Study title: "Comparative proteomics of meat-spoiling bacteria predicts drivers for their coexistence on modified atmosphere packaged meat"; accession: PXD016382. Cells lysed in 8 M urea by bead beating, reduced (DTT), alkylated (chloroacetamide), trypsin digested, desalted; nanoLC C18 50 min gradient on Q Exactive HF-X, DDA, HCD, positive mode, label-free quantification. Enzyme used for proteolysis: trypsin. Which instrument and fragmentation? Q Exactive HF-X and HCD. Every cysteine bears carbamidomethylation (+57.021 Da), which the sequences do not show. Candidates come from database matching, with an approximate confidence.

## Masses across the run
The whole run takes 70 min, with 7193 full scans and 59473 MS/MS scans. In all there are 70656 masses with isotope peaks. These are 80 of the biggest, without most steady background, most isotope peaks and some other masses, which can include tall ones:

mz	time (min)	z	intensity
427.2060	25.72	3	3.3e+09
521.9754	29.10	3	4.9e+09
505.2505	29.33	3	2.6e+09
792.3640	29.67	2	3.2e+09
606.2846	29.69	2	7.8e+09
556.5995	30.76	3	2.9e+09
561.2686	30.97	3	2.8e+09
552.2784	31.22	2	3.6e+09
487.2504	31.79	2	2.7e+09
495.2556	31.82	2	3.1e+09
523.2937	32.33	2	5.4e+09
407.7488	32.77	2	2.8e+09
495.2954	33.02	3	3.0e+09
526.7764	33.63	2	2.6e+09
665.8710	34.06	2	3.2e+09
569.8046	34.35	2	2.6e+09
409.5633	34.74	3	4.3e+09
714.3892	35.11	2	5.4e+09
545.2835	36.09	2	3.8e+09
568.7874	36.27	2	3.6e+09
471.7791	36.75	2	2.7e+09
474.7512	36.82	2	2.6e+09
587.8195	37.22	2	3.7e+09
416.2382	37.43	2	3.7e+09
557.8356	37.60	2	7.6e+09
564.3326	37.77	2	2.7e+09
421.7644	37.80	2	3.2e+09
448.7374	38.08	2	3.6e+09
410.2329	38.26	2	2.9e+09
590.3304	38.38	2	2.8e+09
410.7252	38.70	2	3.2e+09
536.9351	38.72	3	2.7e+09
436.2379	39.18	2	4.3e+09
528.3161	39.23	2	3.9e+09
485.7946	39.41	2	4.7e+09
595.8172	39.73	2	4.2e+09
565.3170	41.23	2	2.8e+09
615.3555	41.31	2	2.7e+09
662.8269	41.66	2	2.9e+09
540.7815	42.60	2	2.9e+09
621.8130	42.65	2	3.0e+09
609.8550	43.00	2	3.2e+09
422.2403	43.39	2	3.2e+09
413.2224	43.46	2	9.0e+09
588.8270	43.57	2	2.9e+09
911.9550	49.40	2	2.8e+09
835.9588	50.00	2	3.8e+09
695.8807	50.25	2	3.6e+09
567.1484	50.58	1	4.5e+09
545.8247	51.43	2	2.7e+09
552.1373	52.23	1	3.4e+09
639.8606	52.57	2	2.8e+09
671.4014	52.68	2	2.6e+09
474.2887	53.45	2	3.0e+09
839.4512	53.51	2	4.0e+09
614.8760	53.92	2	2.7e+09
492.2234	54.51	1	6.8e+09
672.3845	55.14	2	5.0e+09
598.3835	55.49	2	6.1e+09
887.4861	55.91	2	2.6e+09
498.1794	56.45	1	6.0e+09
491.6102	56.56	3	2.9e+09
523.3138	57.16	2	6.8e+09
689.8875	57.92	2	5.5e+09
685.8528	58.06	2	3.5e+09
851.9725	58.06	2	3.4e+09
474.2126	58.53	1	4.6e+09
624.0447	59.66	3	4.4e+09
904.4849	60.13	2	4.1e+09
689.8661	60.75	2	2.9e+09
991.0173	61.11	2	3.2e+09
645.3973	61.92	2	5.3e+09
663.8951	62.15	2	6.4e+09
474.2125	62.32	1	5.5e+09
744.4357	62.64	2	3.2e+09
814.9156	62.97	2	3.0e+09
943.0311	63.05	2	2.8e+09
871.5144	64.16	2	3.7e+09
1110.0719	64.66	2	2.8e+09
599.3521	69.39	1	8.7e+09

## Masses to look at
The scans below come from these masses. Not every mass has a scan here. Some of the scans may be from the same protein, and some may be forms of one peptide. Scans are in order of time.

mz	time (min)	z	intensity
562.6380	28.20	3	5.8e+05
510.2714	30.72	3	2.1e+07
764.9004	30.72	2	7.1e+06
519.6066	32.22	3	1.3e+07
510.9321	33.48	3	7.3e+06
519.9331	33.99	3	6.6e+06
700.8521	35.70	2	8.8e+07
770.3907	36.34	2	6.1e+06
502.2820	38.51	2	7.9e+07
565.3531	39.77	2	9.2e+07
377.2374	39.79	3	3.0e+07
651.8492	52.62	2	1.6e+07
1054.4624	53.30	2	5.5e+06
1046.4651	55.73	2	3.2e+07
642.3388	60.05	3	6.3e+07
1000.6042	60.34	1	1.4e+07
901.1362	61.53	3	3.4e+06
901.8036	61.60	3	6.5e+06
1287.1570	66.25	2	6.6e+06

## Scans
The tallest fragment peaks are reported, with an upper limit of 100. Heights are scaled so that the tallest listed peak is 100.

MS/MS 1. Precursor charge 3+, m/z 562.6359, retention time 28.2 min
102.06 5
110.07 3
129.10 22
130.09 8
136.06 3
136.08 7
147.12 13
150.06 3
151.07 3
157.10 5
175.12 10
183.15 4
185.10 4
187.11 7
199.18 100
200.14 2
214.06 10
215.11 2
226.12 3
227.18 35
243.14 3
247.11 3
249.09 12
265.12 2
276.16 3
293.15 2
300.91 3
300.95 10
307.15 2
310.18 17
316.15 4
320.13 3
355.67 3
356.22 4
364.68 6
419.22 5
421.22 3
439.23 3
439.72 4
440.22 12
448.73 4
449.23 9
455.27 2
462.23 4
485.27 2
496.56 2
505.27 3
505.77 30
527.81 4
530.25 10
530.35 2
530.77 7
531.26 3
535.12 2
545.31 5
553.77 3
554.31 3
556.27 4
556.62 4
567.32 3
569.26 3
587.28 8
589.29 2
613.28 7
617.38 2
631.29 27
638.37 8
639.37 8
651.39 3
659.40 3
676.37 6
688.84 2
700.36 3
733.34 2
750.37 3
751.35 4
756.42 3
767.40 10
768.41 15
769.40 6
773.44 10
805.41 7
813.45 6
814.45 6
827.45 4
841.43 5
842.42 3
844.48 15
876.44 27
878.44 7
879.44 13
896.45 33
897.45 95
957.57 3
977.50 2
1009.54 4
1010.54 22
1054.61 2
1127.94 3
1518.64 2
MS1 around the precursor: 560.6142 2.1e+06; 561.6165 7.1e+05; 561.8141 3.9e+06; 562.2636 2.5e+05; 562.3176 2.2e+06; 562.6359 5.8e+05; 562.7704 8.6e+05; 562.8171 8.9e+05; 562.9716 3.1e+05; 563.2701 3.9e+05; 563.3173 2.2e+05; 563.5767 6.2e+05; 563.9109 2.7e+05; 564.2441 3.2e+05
Fragment matches: {"y1 +K": 147.12, "y4 +NIR": 530.35, "y5 +E": 659.40, "y6 +N": 773.44, "y7 +A": 844.48, "y8 +L": 957.57, "y9 +P": 1054.61, "y9++": 527.81, "b2++ +RN": 136.08, "b5 +GSD": 530.25, "b6 +T": 631.29, "b6++": 316.15, "b7++ +P": 364.68, "b8 +L": 841.43, "b8++": 421.22, "y1-H2O": 129.10, "y1-NH3": 130.09, "y3-NH3++": 200.14, "y6-NH3": 756.42, "y7-NH3": 827.45, "b6-H2O": 613.28, "b6-H2O++": 307.15, "b7-H2O++": 355.67, "parent-NH3+++": 556.62, "imm. E": 102.06}
Peptide call: RNGSDTPLANENIRK with an M+1 precursor - 90%
Source protein: Peptide ABC transporter substrate-binding protein (MX635_07645, A0AAW8R9B1)

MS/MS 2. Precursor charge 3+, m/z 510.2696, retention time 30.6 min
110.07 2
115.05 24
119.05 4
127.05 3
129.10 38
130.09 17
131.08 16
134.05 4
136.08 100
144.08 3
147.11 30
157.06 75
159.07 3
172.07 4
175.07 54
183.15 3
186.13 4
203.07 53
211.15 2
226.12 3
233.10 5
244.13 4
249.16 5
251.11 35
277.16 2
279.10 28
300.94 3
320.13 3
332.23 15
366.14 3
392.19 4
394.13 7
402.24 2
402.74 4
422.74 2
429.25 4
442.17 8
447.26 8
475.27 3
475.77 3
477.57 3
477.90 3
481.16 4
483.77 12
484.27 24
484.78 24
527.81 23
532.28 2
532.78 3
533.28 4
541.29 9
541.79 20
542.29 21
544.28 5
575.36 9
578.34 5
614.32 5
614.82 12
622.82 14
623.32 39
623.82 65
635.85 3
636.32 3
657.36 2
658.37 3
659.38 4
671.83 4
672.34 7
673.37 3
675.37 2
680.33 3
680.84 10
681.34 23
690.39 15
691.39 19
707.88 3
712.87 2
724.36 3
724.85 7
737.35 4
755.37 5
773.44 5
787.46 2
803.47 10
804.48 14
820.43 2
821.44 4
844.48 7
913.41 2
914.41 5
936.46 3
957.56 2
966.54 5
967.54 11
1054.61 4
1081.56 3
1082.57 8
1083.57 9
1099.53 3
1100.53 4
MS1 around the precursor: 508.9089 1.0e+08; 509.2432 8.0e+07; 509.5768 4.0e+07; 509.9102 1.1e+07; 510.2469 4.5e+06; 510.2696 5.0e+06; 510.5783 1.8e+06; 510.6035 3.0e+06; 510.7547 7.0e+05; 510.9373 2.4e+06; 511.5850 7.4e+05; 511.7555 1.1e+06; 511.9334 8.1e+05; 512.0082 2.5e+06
Fragment matches: {"y1 +K": 147.11, "y6": 773.44, "y7 +A": 844.48, "y7++": 422.74, "y8 +L": 957.56, "y9 +P": 1054.61, "y9++": 527.81, "y10++ +T": 578.34, "y11++ +D": 635.85, "y13++ +GS": 707.88, "b2 +NG": 172.07, "y1-H2O": 129.10, "y1-NH3": 130.09, "a2": 144.08}
Peptide call: NGSDTPLANENIRK - 90%
Source protein: Peptide ABC transporter substrate-binding protein (MX635_07645, A0AAW8R9B1)

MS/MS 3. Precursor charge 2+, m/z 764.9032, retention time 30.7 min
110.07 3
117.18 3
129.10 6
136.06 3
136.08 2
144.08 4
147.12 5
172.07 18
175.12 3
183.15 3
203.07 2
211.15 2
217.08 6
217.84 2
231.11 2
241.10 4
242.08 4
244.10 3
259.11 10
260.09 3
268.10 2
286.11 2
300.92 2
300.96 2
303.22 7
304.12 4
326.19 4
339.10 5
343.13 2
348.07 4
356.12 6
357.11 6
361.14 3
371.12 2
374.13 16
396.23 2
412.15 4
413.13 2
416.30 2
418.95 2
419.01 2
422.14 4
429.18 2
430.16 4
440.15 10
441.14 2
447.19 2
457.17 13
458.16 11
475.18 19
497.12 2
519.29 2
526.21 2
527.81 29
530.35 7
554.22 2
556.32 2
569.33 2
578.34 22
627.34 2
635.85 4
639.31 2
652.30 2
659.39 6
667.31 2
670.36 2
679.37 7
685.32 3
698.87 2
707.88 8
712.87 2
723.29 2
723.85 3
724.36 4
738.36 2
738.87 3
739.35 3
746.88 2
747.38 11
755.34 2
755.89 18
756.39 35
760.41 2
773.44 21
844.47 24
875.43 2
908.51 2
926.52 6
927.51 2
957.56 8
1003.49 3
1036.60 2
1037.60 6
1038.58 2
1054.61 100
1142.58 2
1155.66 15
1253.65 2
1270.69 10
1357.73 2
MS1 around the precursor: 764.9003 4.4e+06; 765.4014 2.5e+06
Same neutral mass as scan 2, in a different charge state and at about the same time. The peaks in common include scan 2's y6, y7, y8, y9, y9++, y10++, y11++ and y13++.
Fragment matches: {"y1 +K": 147.12, "y2 +R": 303.22, "y3 +I": 416.30, "y4 +N": 530.35, "y5 +E": 659.39, "y6 +N": 773.44, "y7 +A": 844.47, "y8 +L": 957.56, "y9 +P": 1054.61, "y9++": 527.81, "y10 +T": 1155.66, "y10++": 578.34, "y11 +D": 1270.69, "y11++": 635.85, "y12 +S": 1357.73, "y12++": 679.37, "y13++ +G": 707.88, "b2 +NG": 172.07, "b3 +S": 259.11, "b4 +D": 374.13, "b5 +T": 475.18, "b7 +PL": 685.32, "y1-H2O": 129.10, "y9-H2O": 1036.60, "y9-NH3": 1037.60, "y9-NH3++": 519.29, "y10-H2O++": 569.33, "y11-NH3": 1253.65, "y11-NH3++": 627.34, "y12-H2O++": 670.36, "y13-H2O++": 698.87, "b3-H2O": 241.10, "b3-NH3": 242.08, "b4-H2O": 356.12, "b4-NH3": 357.11, "b5-H2O": 457.17, "b5-NH3": 458.16, "b6-H2O": 554.22, "b7-H2O": 667.31, "b8-H2O": 738.36, "a2": 144.08, "a3": 231.11, "a5": 447.19, "parent-H2O++": 755.89, "parent-NH3++": 756.39, "internal PL-CO": 183.15, "internal SD": 203.07, "internal PL": 211.15, "internal DT": 217.08, "internal NE": 244.10, "internal GSD": 260.09, "internal SDT-H2O": 286.11, "internal SDT": 304.12, "internal GSDT": 361.14, "internal PLAN": 396.23, "internal ANEN": 429.18}
Peptide call: NGSDTPLANENIRK - 99%
Source protein: Peptide ABC transporter substrate-binding protein (MX635_07645, A0AAW8R9B1)

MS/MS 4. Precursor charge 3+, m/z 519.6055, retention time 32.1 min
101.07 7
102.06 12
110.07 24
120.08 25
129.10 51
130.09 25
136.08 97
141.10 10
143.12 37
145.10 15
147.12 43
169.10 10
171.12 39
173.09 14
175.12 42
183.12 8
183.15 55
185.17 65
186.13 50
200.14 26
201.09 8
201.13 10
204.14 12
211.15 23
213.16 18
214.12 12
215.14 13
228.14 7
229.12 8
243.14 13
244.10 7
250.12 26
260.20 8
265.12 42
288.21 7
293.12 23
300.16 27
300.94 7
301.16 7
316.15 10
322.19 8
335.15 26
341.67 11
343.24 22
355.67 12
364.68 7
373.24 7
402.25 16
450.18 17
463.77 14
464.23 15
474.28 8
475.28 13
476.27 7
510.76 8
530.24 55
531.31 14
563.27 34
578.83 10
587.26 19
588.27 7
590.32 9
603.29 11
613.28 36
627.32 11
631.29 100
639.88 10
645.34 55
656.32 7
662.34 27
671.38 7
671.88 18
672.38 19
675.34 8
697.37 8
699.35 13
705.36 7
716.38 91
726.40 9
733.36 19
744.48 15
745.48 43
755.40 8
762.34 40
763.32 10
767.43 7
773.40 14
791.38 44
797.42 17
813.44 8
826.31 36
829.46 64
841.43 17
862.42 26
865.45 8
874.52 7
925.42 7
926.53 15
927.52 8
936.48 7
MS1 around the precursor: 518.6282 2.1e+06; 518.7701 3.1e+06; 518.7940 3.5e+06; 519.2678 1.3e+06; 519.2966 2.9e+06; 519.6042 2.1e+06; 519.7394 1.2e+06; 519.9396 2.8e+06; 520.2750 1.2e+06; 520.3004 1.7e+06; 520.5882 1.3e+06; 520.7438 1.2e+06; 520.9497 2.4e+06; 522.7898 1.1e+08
Fragment matches: {"y1 +R": 175.12, "y2 +I": 288.21, "y3 +N": 402.25, "y5 +NE": 645.34, "y6 +A": 716.38, "y7 +L": 829.46, "y8++ +P": 463.77, "b5": 530.24, "b6 +T": 631.29, "b6++": 316.15, "b7++ +P": 364.68, "b8 +L": 841.43, "y5-H2O": 627.32, "y6-NH3": 699.35, "b6-H2O": 613.28, "b7-H2O++": 355.67, "a6": 603.29, "imm. E": 102.06}
Peptide call: RNGSDTPLANENIR - 99%
Source protein: Peptide ABC transporter substrate-binding protein (MX635_07645, A0AAW8R9B1)

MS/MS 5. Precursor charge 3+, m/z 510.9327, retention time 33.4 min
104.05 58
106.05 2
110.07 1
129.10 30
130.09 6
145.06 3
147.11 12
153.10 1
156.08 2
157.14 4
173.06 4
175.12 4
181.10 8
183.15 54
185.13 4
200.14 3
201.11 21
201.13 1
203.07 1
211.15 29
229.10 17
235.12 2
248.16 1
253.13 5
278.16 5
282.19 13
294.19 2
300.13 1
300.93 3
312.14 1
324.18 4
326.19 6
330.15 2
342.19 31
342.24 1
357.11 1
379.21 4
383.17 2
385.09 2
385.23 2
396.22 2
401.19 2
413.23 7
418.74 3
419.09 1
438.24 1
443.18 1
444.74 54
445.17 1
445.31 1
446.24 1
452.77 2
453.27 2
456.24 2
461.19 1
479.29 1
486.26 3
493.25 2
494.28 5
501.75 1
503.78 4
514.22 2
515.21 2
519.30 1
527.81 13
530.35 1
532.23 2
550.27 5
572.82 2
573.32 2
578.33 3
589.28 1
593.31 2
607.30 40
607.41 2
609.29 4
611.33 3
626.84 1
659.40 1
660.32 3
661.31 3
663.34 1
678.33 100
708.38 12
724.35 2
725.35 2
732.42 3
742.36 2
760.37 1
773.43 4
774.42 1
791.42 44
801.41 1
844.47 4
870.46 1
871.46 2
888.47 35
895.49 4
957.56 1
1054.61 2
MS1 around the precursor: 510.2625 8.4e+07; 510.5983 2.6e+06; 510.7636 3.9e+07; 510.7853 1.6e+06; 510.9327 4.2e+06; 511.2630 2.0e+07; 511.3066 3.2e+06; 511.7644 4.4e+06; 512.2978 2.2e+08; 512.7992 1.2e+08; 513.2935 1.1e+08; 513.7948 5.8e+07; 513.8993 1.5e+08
Fragment matches: {"y1 +K": 147.11, "y4 +NIR": 530.35, "y5 +E": 659.40, "y6 +N": 773.43, "y7 +A": 844.47, "y8 +L": 957.56, "y8++": 479.29, "y9 +P": 1054.61, "y9++": 527.81, "y10++ +T": 578.33, "b2 +N(+0.98)G": 173.06, "y1-H2O": 129.10, "y1-NH3": 130.09, "y3-NH3++": 200.14, "y9-NH3++": 519.30, "y11-H2O++": 626.84, "b4-H2O": 357.11, "a2": 145.06}
Peptide call: N(+0.98)GSDTPLANENIRK with an M+1 precursor - 90%
Source protein: Peptide ABC transporter substrate-binding protein (MX635_07645, A0AAW8R9B1)

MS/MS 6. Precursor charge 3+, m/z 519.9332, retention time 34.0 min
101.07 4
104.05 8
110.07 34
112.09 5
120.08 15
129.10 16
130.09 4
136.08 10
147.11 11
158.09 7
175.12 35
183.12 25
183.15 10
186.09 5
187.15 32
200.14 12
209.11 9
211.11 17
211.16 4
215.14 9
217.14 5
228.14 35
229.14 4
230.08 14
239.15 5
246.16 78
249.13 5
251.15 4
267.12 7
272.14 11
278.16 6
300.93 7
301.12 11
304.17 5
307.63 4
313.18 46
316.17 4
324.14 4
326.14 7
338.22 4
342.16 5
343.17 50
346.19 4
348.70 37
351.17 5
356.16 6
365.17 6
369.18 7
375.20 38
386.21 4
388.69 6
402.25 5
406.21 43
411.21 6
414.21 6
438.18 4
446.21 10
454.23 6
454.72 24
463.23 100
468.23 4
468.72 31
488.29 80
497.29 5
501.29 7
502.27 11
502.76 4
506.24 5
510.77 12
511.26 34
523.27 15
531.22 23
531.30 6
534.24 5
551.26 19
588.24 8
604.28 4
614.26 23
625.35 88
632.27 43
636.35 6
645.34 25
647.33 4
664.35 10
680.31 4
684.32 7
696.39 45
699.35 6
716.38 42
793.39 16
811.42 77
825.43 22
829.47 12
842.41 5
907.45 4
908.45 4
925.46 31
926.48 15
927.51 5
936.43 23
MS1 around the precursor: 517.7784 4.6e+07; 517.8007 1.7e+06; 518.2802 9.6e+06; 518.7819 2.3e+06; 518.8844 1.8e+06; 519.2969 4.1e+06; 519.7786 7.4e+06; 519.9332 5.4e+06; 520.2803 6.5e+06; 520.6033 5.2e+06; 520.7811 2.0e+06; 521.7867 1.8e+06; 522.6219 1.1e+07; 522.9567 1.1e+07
Relative to scan 4, this peptide measures about 0.98 Da heavier. Shared peaks include scan 4's y1, y3, y5, y6 and y7. Moved by the same mass, divided by the ion's charge: that scan's b5 to 531.22, b6 to 632.27, b7++ to 365.17, b8 to 842.41.
Fragment matches: {"y1 +R": 175.12, "y3 +NI": 402.25, "y4 +E": 531.30, "y5 +N": 645.34, "y6 +A": 716.38, "y7 +L": 829.47, "b2 +RN(+0.98)": 272.14, "b5 +GSD": 531.22, "b6 +T": 632.27, "b7++ +P": 365.17, "b8 +L": 842.41, "y1-NH3": 158.09, "y6-NH3": 699.35, "b6-H2O": 614.26, "b6-H2O++": 307.63, "b7-H2O++": 356.16, "a6": 604.28, "imm. R-NH3": 112.09}
Peptide call: RN(+0.98)GSDTPLANENIR - 90%
Source protein: Peptide ABC transporter substrate-binding protein (MX635_07645, A0AAW8R9B1)

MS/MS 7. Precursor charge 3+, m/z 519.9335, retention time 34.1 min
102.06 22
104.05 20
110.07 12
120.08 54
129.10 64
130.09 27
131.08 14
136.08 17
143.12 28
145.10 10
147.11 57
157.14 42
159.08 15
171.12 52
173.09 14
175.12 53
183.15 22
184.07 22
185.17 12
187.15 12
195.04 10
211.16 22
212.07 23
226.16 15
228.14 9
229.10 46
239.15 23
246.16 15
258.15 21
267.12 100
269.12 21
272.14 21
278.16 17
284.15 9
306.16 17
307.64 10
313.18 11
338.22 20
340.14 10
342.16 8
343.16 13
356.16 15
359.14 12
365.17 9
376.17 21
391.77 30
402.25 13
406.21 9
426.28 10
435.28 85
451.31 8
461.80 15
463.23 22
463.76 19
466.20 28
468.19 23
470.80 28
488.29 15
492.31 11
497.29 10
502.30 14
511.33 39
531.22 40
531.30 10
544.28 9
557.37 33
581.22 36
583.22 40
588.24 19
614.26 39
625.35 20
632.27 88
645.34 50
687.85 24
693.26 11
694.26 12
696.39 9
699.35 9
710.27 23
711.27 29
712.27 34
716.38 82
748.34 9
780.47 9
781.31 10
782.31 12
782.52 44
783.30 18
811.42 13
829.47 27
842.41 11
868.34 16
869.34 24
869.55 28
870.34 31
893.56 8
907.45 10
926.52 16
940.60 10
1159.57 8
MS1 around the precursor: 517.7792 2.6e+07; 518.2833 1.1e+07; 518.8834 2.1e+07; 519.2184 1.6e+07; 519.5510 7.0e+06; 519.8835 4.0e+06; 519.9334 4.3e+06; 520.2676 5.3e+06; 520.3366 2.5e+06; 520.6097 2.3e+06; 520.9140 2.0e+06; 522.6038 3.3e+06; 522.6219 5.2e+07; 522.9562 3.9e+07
The same precursor as scan 6 and at about the same time. Shared peaks include scan 6's b7++, b8, y1, y3, y4, y5, y6 and y7.
Fragment matches: {"y1 +R": 175.12, "y3 +NI": 402.25, "y4 +E": 531.30, "y5 +N": 645.34, "y6 +A": 716.38, "y7 +L": 829.47, "y8 +P": 926.52, "y8++": 463.76, "b2 +RN(+0.98)": 272.14, "b5 +GSD": 531.22, "b6 +T": 632.27, "b7++ +P": 365.17, "b8 +L": 842.41, "y6-NH3": 699.35, "b6-H2O": 614.26, "b6-H2O++": 307.64, "b7-H2O++": 356.16, "imm. E": 102.06}
Peptide call: RN(+0.98)GSDTPLANENIR - 90%
Source protein: Peptide ABC transporter substrate-binding protein (MX635_07645, A0AAW8R9B1)

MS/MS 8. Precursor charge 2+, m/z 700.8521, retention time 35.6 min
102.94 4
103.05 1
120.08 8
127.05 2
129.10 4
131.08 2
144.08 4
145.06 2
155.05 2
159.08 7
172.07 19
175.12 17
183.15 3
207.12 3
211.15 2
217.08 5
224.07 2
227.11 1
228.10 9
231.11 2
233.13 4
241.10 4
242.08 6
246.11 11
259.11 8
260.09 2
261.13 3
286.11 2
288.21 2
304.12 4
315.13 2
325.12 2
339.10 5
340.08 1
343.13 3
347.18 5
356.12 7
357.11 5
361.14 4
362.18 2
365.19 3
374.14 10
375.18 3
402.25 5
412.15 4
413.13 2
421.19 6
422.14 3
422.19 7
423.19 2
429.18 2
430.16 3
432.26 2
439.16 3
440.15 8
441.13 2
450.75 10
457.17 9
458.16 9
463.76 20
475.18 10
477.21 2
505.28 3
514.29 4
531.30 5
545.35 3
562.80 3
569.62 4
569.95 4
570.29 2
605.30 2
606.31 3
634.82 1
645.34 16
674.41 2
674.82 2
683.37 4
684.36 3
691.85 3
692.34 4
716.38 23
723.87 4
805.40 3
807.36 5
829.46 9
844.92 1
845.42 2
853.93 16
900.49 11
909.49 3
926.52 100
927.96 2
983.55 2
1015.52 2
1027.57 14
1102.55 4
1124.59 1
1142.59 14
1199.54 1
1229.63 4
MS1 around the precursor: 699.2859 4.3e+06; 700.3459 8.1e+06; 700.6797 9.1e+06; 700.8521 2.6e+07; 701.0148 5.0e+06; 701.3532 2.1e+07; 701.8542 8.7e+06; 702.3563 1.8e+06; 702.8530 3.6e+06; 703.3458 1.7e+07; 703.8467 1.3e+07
Against scan 2, this peptide measures about 128.10 Da lighter. Shared peaks include scan 2's b2. Moved by the same mass, divided by the ion's charge: that scan's y6 to 645.34 (y5 here), y7 to 716.38 (y6 here), y8 to 829.46 (y7 here), y9 to 926.52 (y8 here), y9++ to 463.76 (y8++ here).
Fragment matches: {"y1 +R": 175.12, "y2 +I": 288.21, "y3 +N": 402.25, "y4 +E": 531.30, "y5 +N": 645.34, "y6 +A": 716.38, "y7 +L": 829.46, "y8 +P": 926.52, "y8++": 463.76, "y9 +T": 1027.57, "y9++": 514.29, "y10 +D": 1142.59, "y11 +S": 1229.63, "b2 +NG": 172.07, "b3 +S": 259.11, "b4 +D": 374.14, "b5 +T": 475.18, "y8-NH3": 909.49, "y9-H2O++": 505.28, "y10-H2O": 1124.59, "y10-H2O++": 562.80, "y11-H2O++": 606.31, "y12-H2O++": 634.82, "b2-NH3": 155.05, "b3-H2O": 241.10, "b3-NH3": 242.08, "b4-H2O": 356.12, "b4-NH3": 357.11, "b5-H2O": 457.17, "b5-NH3": 458.16, "a2": 144.08, "a3": 231.11, "parent-H2O++": 691.85, "parent-NH3++": 692.34, "internal GS-H2O": 127.05, "internal GS": 145.06, "internal PL-CO": 183.15, "internal PL": 211.15, "internal DT": 217.08, "internal GSD": 260.09, "internal SDT-H2O": 286.11, "internal SDT": 304.12, "internal ANE": 315.13, "internal GSDT": 361.14, "internal ANEN": 429.18}
Peptide call: NGSDTPLANENIR - 99%
Source protein: Peptide ABC transporter substrate-binding protein (MX635_07645, A0AAW8R9B1)

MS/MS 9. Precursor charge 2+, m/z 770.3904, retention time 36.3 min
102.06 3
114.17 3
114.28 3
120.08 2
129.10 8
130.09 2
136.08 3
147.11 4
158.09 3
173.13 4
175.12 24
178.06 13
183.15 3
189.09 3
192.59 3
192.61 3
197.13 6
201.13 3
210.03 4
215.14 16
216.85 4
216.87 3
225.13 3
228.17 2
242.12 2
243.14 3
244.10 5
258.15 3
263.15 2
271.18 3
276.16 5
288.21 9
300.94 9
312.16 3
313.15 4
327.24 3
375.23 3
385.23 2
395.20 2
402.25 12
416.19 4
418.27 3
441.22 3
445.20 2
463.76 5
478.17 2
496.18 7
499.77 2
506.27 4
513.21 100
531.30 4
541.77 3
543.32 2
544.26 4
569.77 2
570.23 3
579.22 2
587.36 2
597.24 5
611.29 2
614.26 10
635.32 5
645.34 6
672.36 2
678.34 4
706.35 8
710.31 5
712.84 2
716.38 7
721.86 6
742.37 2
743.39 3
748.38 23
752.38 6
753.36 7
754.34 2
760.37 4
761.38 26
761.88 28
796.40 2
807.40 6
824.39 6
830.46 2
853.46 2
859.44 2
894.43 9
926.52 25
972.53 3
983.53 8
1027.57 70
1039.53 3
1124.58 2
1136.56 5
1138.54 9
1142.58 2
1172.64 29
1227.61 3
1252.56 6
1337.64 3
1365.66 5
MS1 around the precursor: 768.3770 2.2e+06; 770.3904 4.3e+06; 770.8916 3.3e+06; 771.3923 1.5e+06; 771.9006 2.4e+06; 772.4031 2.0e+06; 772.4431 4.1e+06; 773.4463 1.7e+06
Against scan 4, the neutral mass is about 17.03 Da lighter. The peaks in common include scan 4's y1, y2, y3, y5, y6 and y8++. Shifted by that mass: scan 4's b5 to 513.21, b6 to 614.26, b8 to 824.39.
Fragment matches: {"y1 +R": 175.12, "y2 +I": 288.21, "y3 +N": 402.25, "y4 +E": 531.30, "y5 +N": 645.34, "y6 +A": 716.38, "y8 +PL": 926.52, "y8++": 463.76, "y9 +T": 1027.57, "b5": 513.21, "b6 +T": 614.26, "b8 +PL": 824.39, "b11++ +ANE": 569.77, "b12 +N": 1252.56, "b13 +I": 1365.66, "y1-NH3": 158.09, "y2-NH3": 271.18, "y3-NH3": 385.23, "y10-H2O": 1124.58, "y12-NH3++": 635.32, "b5-NH3": 496.18, "b6-NH3": 597.24, "a8": 796.40, "parent-H2O++": 761.38, "parent-NH3++": 761.88, "internal NE": 244.10, "imm. E": 102.06}
Peptide call: RN(-17.03)GSDTPLANENIR - 65%
Source protein: Peptide ABC transporter substrate-binding protein (MX635_07645, A0AAW8R9B1), if the peptide is right

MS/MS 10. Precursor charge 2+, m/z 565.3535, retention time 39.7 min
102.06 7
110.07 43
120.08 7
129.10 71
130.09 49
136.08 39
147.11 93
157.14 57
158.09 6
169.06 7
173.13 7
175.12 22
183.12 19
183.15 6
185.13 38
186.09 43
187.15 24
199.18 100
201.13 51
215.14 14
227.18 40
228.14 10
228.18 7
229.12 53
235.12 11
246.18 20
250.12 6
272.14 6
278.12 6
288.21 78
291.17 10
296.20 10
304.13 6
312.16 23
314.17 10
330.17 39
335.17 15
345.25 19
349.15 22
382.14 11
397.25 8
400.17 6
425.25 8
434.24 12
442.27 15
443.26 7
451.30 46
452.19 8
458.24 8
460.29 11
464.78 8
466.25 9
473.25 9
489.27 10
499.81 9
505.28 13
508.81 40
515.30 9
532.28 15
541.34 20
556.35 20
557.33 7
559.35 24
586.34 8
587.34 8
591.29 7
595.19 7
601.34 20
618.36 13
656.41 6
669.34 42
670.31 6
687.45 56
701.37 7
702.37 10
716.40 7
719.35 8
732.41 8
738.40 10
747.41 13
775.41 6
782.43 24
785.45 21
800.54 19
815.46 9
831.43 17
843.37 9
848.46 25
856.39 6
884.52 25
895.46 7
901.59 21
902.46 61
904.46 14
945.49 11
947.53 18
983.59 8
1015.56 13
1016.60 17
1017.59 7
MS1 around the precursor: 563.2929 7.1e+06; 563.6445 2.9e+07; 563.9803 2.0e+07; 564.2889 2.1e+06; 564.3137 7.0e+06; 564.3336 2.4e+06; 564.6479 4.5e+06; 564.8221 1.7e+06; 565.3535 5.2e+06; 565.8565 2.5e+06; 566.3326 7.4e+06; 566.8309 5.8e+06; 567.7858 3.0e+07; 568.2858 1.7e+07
Fragment matches: {"y1 +K": 147.11, "y2 +V": 246.18, "y3 +V": 345.25, "y4 +D": 460.29, "y5 +V": 559.35, "y6 +K": 687.45, "y7 +I": 800.54, "y8 +T": 901.59, "y8++": 451.30, "y9++ +D": 508.81, "b2 +LD": 229.12, "b3 +T": 330.17, "b4 +I": 443.26, "b7 +KVD": 785.45, "b8 +V": 884.52, "b9 +V": 983.59, "y1-H2O": 129.10, "y1-NH3": 130.09, "y4-H2O": 442.27, "y5-H2O": 541.34, "y9-H2O++": 499.81, "b3-H2O": 312.16, "b4-H2O": 425.25, "a2": 201.13, "parent-H2O++": 556.35, "internal VDV": 314.17}
Peptide call: LDTIKVDVVK - 99%
Source protein: Peptide ABC transporter substrate-binding protein (MX635_07645, A0AAW8R9B1)
Probable second peptide in the scan: AIVTEIAGTTR, 2+, precursor 566.33. Ions: y1 175.12, b2 185.13, y4 434.24, y5 505.28, y6 618.36, y7 747.41, y8 848.46, y9 947.53

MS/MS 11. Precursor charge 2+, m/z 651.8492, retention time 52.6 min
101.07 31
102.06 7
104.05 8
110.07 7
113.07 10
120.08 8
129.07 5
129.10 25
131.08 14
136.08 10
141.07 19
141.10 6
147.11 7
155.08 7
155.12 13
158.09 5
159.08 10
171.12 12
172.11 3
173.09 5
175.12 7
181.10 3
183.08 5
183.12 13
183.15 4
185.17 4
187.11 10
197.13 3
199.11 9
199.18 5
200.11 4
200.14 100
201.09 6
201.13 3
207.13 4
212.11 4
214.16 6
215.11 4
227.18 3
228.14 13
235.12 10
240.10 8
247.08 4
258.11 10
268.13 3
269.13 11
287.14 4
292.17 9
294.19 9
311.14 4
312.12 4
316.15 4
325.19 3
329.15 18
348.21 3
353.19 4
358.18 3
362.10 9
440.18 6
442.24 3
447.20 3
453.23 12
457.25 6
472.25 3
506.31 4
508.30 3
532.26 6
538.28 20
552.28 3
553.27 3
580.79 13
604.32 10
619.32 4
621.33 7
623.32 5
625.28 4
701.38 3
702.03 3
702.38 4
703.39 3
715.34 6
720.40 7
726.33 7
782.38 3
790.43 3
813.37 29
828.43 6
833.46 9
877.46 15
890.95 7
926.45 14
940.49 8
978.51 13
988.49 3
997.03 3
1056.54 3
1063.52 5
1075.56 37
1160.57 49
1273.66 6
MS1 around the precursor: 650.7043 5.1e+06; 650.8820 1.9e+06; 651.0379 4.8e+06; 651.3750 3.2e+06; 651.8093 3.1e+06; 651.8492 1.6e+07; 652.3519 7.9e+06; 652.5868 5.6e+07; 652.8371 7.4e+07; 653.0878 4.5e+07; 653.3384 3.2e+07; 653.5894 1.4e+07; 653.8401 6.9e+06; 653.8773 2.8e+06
Fragment matches: {"y1 +K": 147.11, "y2 +F": 294.19, "y3 +Y": 457.25, "y4 +F": 604.32, "y5 +V": 703.39, "y6 +S": 790.43, "y7 +S": 877.46, "y8 +T": 978.51, "y9 +P": 1075.56, "y9++": 538.28, "b2 +NI": 228.14, "b3 +P": 325.19, "y1-H2O": 129.10, "a2": 200.14, "internal PTSSV": 472.25, "internal PTSSVF": 619.32, "imm. F": 120.08, "imm. Y": 136.08}
Peptide call: NIPTSSVFYFK - 99%
Source protein: Peptide ABC transporter substrate-binding protein (MX635_07645, A0AAW8R9B1)
Probable second peptide in the scan: GTQAEQIVDTYKIPHISTGDMFR, 4+, precursor 652.59. Ions: b2 159.08, y1 175.12, b3 287.14, b4 358.18, y3 453.23, y5 625.28, y6 726.33, y7 813.37, y8 926.45, y9 1063.52, y10 1160.57, y11 1273.66

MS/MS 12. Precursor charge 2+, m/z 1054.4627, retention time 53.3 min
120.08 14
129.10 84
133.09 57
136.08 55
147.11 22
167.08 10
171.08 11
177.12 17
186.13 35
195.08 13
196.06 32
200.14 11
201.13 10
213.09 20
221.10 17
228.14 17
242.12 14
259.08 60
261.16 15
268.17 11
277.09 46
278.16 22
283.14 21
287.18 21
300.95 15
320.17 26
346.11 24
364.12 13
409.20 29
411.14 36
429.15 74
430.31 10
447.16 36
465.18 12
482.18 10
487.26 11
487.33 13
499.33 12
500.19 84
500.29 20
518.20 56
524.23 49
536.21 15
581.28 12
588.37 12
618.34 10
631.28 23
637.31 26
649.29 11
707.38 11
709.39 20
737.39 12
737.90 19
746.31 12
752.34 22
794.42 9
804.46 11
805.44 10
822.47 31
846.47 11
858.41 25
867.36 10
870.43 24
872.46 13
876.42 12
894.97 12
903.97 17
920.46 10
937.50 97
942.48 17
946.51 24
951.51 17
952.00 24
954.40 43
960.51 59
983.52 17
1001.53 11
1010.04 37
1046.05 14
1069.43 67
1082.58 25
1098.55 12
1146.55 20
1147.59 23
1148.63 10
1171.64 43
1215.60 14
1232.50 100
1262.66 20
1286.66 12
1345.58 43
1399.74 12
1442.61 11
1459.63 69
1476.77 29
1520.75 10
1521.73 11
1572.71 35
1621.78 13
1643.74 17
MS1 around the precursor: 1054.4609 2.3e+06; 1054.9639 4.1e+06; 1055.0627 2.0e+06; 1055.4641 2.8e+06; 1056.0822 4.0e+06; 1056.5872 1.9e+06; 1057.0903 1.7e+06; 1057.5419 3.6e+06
Fragment matches: {"y1 +K": 147.11, "y2 +M": 278.16, "y3 +M": 409.20, "y4 +D": 524.23, "y5 +I": 637.31, "y6 +D": 752.34, "y7 +D": 867.36, "y8 +S": 954.40, "y9 +D": 1069.43, "y10 +Y": 1232.50, "y11 +L": 1345.58, "y12 +N": 1459.63, "y13 +L": 1572.71, "y14 +A": 1643.74, "b2 +EM(+15.99)": 277.09, "b3 +S": 364.12, "b4 +T": 465.18, "b5 +A": 536.21, "b6 +L": 649.29, "b8 +NL": 876.42, "y1-H2O": 129.10, "y12-NH3": 1442.61, "b2-CH4SO": 213.09, "b2-H2O": 259.08, "b3-H2O": 346.11, "b4-H2O": 447.16, "b5-H2O": 518.20, "b6-H2O": 631.28, "b7-NH3": 746.31, "b8-H2O": 858.41, "imm. Y": 136.08}
Peptide call: EM(+15.99)STALNLYDSDDIDMMK - 99%
Source protein: Peptide ABC transporter substrate-binding protein (MX635_07645, A0AAW8R9B1)

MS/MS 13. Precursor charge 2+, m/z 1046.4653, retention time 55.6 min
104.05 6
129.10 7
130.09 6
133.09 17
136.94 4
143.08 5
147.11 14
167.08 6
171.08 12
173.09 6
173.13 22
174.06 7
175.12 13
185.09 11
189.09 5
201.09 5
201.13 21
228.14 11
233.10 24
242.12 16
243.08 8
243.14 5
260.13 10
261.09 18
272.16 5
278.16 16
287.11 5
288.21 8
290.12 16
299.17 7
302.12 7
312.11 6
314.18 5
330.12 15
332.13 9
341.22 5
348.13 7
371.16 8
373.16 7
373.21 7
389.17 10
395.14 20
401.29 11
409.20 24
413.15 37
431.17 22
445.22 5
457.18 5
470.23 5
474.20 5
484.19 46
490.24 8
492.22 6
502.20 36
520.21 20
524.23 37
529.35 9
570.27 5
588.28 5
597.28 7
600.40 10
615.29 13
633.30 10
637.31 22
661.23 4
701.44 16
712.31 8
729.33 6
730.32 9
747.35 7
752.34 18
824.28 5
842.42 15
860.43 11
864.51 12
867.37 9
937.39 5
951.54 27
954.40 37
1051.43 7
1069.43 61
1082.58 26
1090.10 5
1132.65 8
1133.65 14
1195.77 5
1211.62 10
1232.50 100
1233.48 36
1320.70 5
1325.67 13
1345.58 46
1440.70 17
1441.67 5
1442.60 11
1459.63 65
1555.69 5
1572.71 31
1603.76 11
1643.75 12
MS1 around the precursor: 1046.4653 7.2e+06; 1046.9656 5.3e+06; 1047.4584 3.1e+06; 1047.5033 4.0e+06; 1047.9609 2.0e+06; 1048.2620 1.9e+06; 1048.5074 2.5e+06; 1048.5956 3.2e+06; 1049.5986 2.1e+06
Against scan 12, the neutral mass is about 15.99 Da lighter. The peaks in common include scan 12's y7, y8, y9, y10, y11, y12, y13 and y14. Moved by the same mass: that scan's b2 to 261.09, b3 to 348.13, b5 to 520.21, b6 to 633.30, b8 to 860.43.
Fragment matches: {"y1 +K": 147.11, "y2 +M": 278.16, "y3 +M": 409.20, "y4 +D": 524.23, "y5 +I": 637.31, "y6 +D": 752.34, "y7 +D": 867.37, "y8 +S": 954.40, "y9 +D": 1069.43, "y10 +Y": 1232.50, "y11 +L": 1345.58, "y12 +N": 1459.63, "y12++": 730.32, "y13 +L": 1572.71, "y14 +A": 1643.75, "b2 +EM": 261.09, "b3 +S": 348.13, "b5 +TA": 520.21, "b6 +L": 633.30, "b7 +N": 747.35, "b8 +L": 860.43, "y1-H2O": 129.10, "y1-NH3": 130.09, "y12-NH3": 1442.60, "y13-NH3": 1555.69, "b2-H2O": 243.08, "b3-H2O": 330.12, "b4-H2O": 431.17, "b5-H2O": 502.20, "b6-H2O": 615.29, "b7-H2O": 729.33, "b8-H2O": 842.42, "a2": 233.10, "a5": 492.22, "internal ST-H2O": 171.08, "internal TA": 173.09, "internal ST": 189.09, "internal LN": 228.14, "internal STA-H2O": 242.12, "internal STA": 260.13, "internal ALN": 299.17, "internal LNL": 341.22, "internal STAL": 373.21, "imm. M": 104.05}
Peptide call: EMSTALNLYDSDDIDMMK - 99%
Source protein: Peptide ABC transporter substrate-binding protein (MX635_07645, A0AAW8R9B1)

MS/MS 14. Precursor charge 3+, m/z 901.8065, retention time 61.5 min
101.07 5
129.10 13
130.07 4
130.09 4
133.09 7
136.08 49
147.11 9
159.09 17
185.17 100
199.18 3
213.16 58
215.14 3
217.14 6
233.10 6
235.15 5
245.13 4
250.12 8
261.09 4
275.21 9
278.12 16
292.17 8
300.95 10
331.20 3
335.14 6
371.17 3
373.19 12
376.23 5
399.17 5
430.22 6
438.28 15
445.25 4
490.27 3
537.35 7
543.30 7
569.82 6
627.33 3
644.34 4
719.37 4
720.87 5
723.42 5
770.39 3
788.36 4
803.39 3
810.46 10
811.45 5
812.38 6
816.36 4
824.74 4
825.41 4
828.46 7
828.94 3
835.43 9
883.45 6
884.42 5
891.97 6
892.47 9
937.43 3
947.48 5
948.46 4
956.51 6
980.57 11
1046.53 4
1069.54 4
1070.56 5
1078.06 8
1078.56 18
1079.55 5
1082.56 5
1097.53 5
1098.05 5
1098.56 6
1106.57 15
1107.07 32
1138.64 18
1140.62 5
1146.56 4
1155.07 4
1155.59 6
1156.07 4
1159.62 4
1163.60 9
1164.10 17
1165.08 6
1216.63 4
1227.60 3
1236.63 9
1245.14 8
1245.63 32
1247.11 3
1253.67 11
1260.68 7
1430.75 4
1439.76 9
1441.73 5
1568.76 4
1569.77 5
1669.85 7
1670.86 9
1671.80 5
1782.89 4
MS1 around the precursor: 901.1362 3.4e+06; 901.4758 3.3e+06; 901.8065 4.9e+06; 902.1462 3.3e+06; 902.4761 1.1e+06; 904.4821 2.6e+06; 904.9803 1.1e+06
Fragment matches: {"y1 +K": 147.11, "y2 +K": 275.21, "y3 +Y": 438.28, "y4 +V": 537.35, "y5 +W": 723.42, "y6 +S": 810.46, "y8 +GL": 980.57, "y10 +GT": 1138.64, "y10++": 569.82, "y11 +D": 1253.67, "y12 +W": 1439.76, "y14 +TE": 1669.85, "y14++": 835.43, "y15++ +L": 891.97, "y18++ +PFQ": 1078.06, "y19++ +G": 1106.57, "y20++ +N": 1163.60, "y21++ +Y": 1245.14, "b2 +LV": 213.16, "b3 +Y": 376.23, "b4 +N": 490.27, "b6 +GP": 644.34, "y1-H2O": 129.10, "y1-NH3": 130.09, "y11-NH3": 1236.63, "y15-NH3++": 883.45, "y16-NH3++": 947.48, "y18-NH3++": 1069.54, "y19-NH3++": 1098.05, "y20-NH3++": 1155.07, "b11-NH3": 1245.63, "a2": 185.17, "internal LT": 215.14, "internal PF-CO": 217.14, "internal PF": 245.13, "internal YN-CO": 250.12, "internal YN": 278.12, "internal YK": 292.17, "internal YNG": 335.14, "internal PFQ": 373.19, "internal GPFQ": 430.22, "imm. Q": 101.07, "imm. Y": 136.08, "imm. W": 159.09, "y15++ 13C": 892.47, "y18++ 13C": 1078.56, "y19++ 13C": 1107.07, "y20++ 13C": 1164.10, "y14 13C": 1670.86}
Peptide call: LVYNGPFQLTEWDGTGLSWVYKK with an M+2 precursor - 65% or LVYN(+0.98)GPFQLTEWDGTGLSWVYKK with an M+1 precursor - 25% or LVYNGPFQ(+0.98)LTEWDGTGLSWVYKK with an M+1 precursor - 10%
Source protein: Peptide ABC transporter substrate-binding protein (MX635_07645, A0AAW8R9B1)

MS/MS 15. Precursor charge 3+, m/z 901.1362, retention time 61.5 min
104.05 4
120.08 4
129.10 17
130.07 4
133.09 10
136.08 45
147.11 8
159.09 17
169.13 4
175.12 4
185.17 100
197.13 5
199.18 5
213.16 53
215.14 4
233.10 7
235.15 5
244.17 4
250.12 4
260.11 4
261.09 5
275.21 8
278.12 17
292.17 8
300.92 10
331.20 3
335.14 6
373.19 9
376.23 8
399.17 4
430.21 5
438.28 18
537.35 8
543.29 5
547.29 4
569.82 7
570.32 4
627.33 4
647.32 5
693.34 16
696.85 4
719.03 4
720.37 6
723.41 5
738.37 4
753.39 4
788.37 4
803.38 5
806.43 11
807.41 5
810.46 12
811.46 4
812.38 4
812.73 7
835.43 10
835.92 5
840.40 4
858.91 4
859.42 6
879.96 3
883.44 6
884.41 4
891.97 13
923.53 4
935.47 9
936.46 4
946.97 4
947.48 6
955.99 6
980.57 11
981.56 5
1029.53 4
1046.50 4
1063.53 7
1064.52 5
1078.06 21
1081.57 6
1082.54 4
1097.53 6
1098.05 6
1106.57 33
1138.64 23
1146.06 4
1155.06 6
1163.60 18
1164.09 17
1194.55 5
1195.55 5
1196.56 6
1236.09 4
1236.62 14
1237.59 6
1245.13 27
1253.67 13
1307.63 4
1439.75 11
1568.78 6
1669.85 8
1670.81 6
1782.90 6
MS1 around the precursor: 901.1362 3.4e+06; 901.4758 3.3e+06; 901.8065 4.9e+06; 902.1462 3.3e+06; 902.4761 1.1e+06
Fragment matches: {"y1 +K": 147.11, "y2 +K": 275.21, "y3 +Y": 438.28, "y4 +V": 537.35, "y5 +W": 723.41, "y6 +S": 810.46, "y7 +L": 923.53, "y8 +G": 980.57, "y10 +GT": 1138.64, "y10++": 569.82, "y11 +D": 1253.67, "y11++": 627.33, "y12 +W": 1439.75, "y12++": 720.37, "y13 +E": 1568.78, "y14 +T": 1669.85, "y14++": 835.43, "y15 +L": 1782.90, "y15++": 891.97, "y16++ +Q": 955.99, "y17++ +F": 1029.53, "y18++ +P": 1078.06, "y19++ +G": 1106.57, "y20++ +N": 1163.60, "y21++ +Y": 1245.13, "b2 +LV": 213.16, "b3 +Y": 376.23, "b5 +NG": 547.29, "y1-H2O": 129.10, "y11-NH3": 1236.62, "y15-NH3++": 883.44, "y16-H2O++": 946.97, "y16-NH3++": 947.48, "y19-NH3++": 1098.05, "y20-NH3++": 1155.06, "a2": 185.17, "internal LT-H2O": 197.13, "internal LT": 215.14, "internal YN-CO": 250.12, "internal YN": 278.12, "internal YK": 292.17, "internal YNG": 335.14, "internal PFQ": 373.19, "internal GPFQ": 430.21, "imm. F": 120.08, "imm. Y": 136.08, "imm. W": 159.09}
Peptide call: LVYNGPFQLTEWDGTGLSWVYKK - 99%
Source protein: Peptide ABC transporter substrate-binding protein (MX635_07645, A0AAW8R9B1)
Probable second peptide in the scan: VDNFLNHQIDPVLMQEIGNEFAR, 3+, precursor 900.46. Ions: y1 175.12, y6 693.34, y7 806.43, y8 935.47, y9 1063.53

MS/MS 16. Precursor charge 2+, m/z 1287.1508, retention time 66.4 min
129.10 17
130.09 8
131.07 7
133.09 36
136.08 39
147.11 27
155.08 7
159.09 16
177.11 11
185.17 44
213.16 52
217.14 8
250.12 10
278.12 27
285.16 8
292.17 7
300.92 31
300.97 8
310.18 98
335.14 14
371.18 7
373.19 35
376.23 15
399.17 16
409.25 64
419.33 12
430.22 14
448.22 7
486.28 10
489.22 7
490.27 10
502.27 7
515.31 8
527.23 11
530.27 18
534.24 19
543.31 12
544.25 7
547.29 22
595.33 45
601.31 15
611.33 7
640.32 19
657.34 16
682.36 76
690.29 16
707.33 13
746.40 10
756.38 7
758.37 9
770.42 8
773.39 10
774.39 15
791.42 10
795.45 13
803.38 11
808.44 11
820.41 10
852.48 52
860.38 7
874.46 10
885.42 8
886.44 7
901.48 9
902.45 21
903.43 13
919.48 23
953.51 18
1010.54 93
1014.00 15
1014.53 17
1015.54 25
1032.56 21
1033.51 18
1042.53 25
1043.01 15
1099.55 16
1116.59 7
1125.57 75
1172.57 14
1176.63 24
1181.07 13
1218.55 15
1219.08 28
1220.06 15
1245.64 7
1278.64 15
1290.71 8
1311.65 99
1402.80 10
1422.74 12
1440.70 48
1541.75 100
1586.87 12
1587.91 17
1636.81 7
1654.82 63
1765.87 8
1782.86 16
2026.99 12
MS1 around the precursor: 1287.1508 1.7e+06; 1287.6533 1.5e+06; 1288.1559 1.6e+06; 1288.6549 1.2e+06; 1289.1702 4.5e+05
Against scan 15, the neutral mass is about 128.10 Da lighter. Recurring here: scan 15's b2, b3, b5 and y1. Moved by the same mass: scan 15's y3 to 310.18 (y2 here), y4 to 409.25 (y3 here), y6 to 682.36 (y5 here), y8 to 852.48 (y7 here), y10 to 1010.54 (y9 here).
Fragment matches: {"y1 +K": 147.11, "y2 +Y": 310.18, "y3 +V": 409.25, "y4 +W": 595.33, "y5 +S": 682.36, "y6 +L": 795.45, "y7 +G": 852.48, "y8 +T": 953.51, "y9 +G": 1010.54, "y10 +D": 1125.57, "y11 +W": 1311.65, "y12 +E": 1440.70, "y13 +T": 1541.75, "y14 +L": 1654.82, "y17++ +PFQ": 1014.00, "y18++ +G": 1042.53, "y19++ +N": 1099.55, "y20++ +Y": 1181.07, "b2 +LV": 213.16, "b3 +Y": 376.23, "b4 +N": 490.27, "b5 +G": 547.29, "b7 +PF": 791.42, "b8 +Q": 919.48, "b9 +L": 1032.56, "y1-H2O": 129.10, "y1-NH3": 130.09, "y2-H2O": 292.17, "y14-H2O": 1636.81, "y15-NH3": 1765.87, "y18-H2O++": 1033.51, "y20-NH3++": 1172.57, "b5-NH3": 530.27, "b7-NH3": 774.39, "b8-H2O": 901.48, "b8-NH3": 902.45, "b9-NH3": 1015.54, "b10-NH3": 1116.59, "b11-NH3": 1245.64, "a2": 185.17, "parent-NH3++": 1278.64, "internal GP": 155.08, "internal YN-CO": 250.12, "internal YN": 278.12, "internal YNG": 335.14, "internal PFQ": 373.19, "internal GPFQ": 430.22, "internal PFQL": 486.28, "imm. Y": 136.08, "imm. W": 159.09}
Peptide call: LVYNGPFQLTEWDGTGLSWVYK - 90%
Source protein: Peptide ABC transporter substrate-binding protein (MX635_07645, A0AAW8R9B1)

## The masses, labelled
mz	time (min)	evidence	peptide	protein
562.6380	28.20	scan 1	RNGSDTPLANENIRK with an M+1 precursor	Peptide ABC transporter substrate-binding protein (A0AAW8R9B1)
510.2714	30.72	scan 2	NGSDTPLANENIRK	Peptide ABC transporter substrate-binding protein (A0AAW8R9B1)
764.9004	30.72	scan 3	NGSDTPLANENIRK	Peptide ABC transporter substrate-binding protein (A0AAW8R9B1)
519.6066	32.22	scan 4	RNGSDTPLANENIR	Peptide ABC transporter substrate-binding protein (A0AAW8R9B1)
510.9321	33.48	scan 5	N(+0.98)GSDTPLANENIRK with an M+1 precursor	Peptide ABC transporter substrate-binding protein (A0AAW8R9B1)
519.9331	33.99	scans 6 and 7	RN(+0.98)GSDTPLANENIR	Peptide ABC transporter substrate-binding protein (A0AAW8R9B1)
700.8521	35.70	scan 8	NGSDTPLANENIR	Peptide ABC transporter substrate-binding protein (A0AAW8R9B1)
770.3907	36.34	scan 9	RN(-17.03)GSDTPLANENIR (uncertain)	Peptide ABC transporter substrate-binding protein (A0AAW8R9B1), if the peptide is right
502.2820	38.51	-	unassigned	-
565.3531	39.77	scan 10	LDTIKVDVVK	Peptide ABC transporter substrate-binding protein (A0AAW8R9B1)
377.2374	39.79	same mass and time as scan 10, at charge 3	LDTIKVDVVK	Peptide ABC transporter substrate-binding protein (A0AAW8R9B1)
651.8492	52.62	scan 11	NIPTSSVFYFK	Peptide ABC transporter substrate-binding protein (A0AAW8R9B1)
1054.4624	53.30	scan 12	EM(+15.99)STALNLYDSDDIDMMK	Peptide ABC transporter substrate-binding protein (A0AAW8R9B1)
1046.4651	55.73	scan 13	EMSTALNLYDSDDIDMMK	Peptide ABC transporter substrate-binding protein (A0AAW8R9B1)
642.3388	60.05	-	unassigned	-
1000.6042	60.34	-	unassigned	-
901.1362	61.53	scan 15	LVYNGPFQLTEWDGTGLSWVYKK	Peptide ABC transporter substrate-binding protein (A0AAW8R9B1)
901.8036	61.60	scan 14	LVYNGPFQLTEWDGTGLSWVYKK with an M+2 precursor (uncertain)	Peptide ABC transporter substrate-binding protein (A0AAW8R9B1)
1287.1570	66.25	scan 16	LVYNGPFQLTEWDGTGLSWVYK	Peptide ABC transporter substrate-binding protein (A0AAW8R9B1)

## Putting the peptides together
- Scans 1, 2, 3, 4, 5, 6, 7, 8, 10, 11, 12, 13, 14, 15 and 16: 9 peptides of Peptide ABC transporter substrate-binding protein (MX635_07645, A0AAW8R9B1). These scans cover residues 219-241, 253-280, 297-307 and 312-326 of its 559 residues. Scan 9 may belong here too.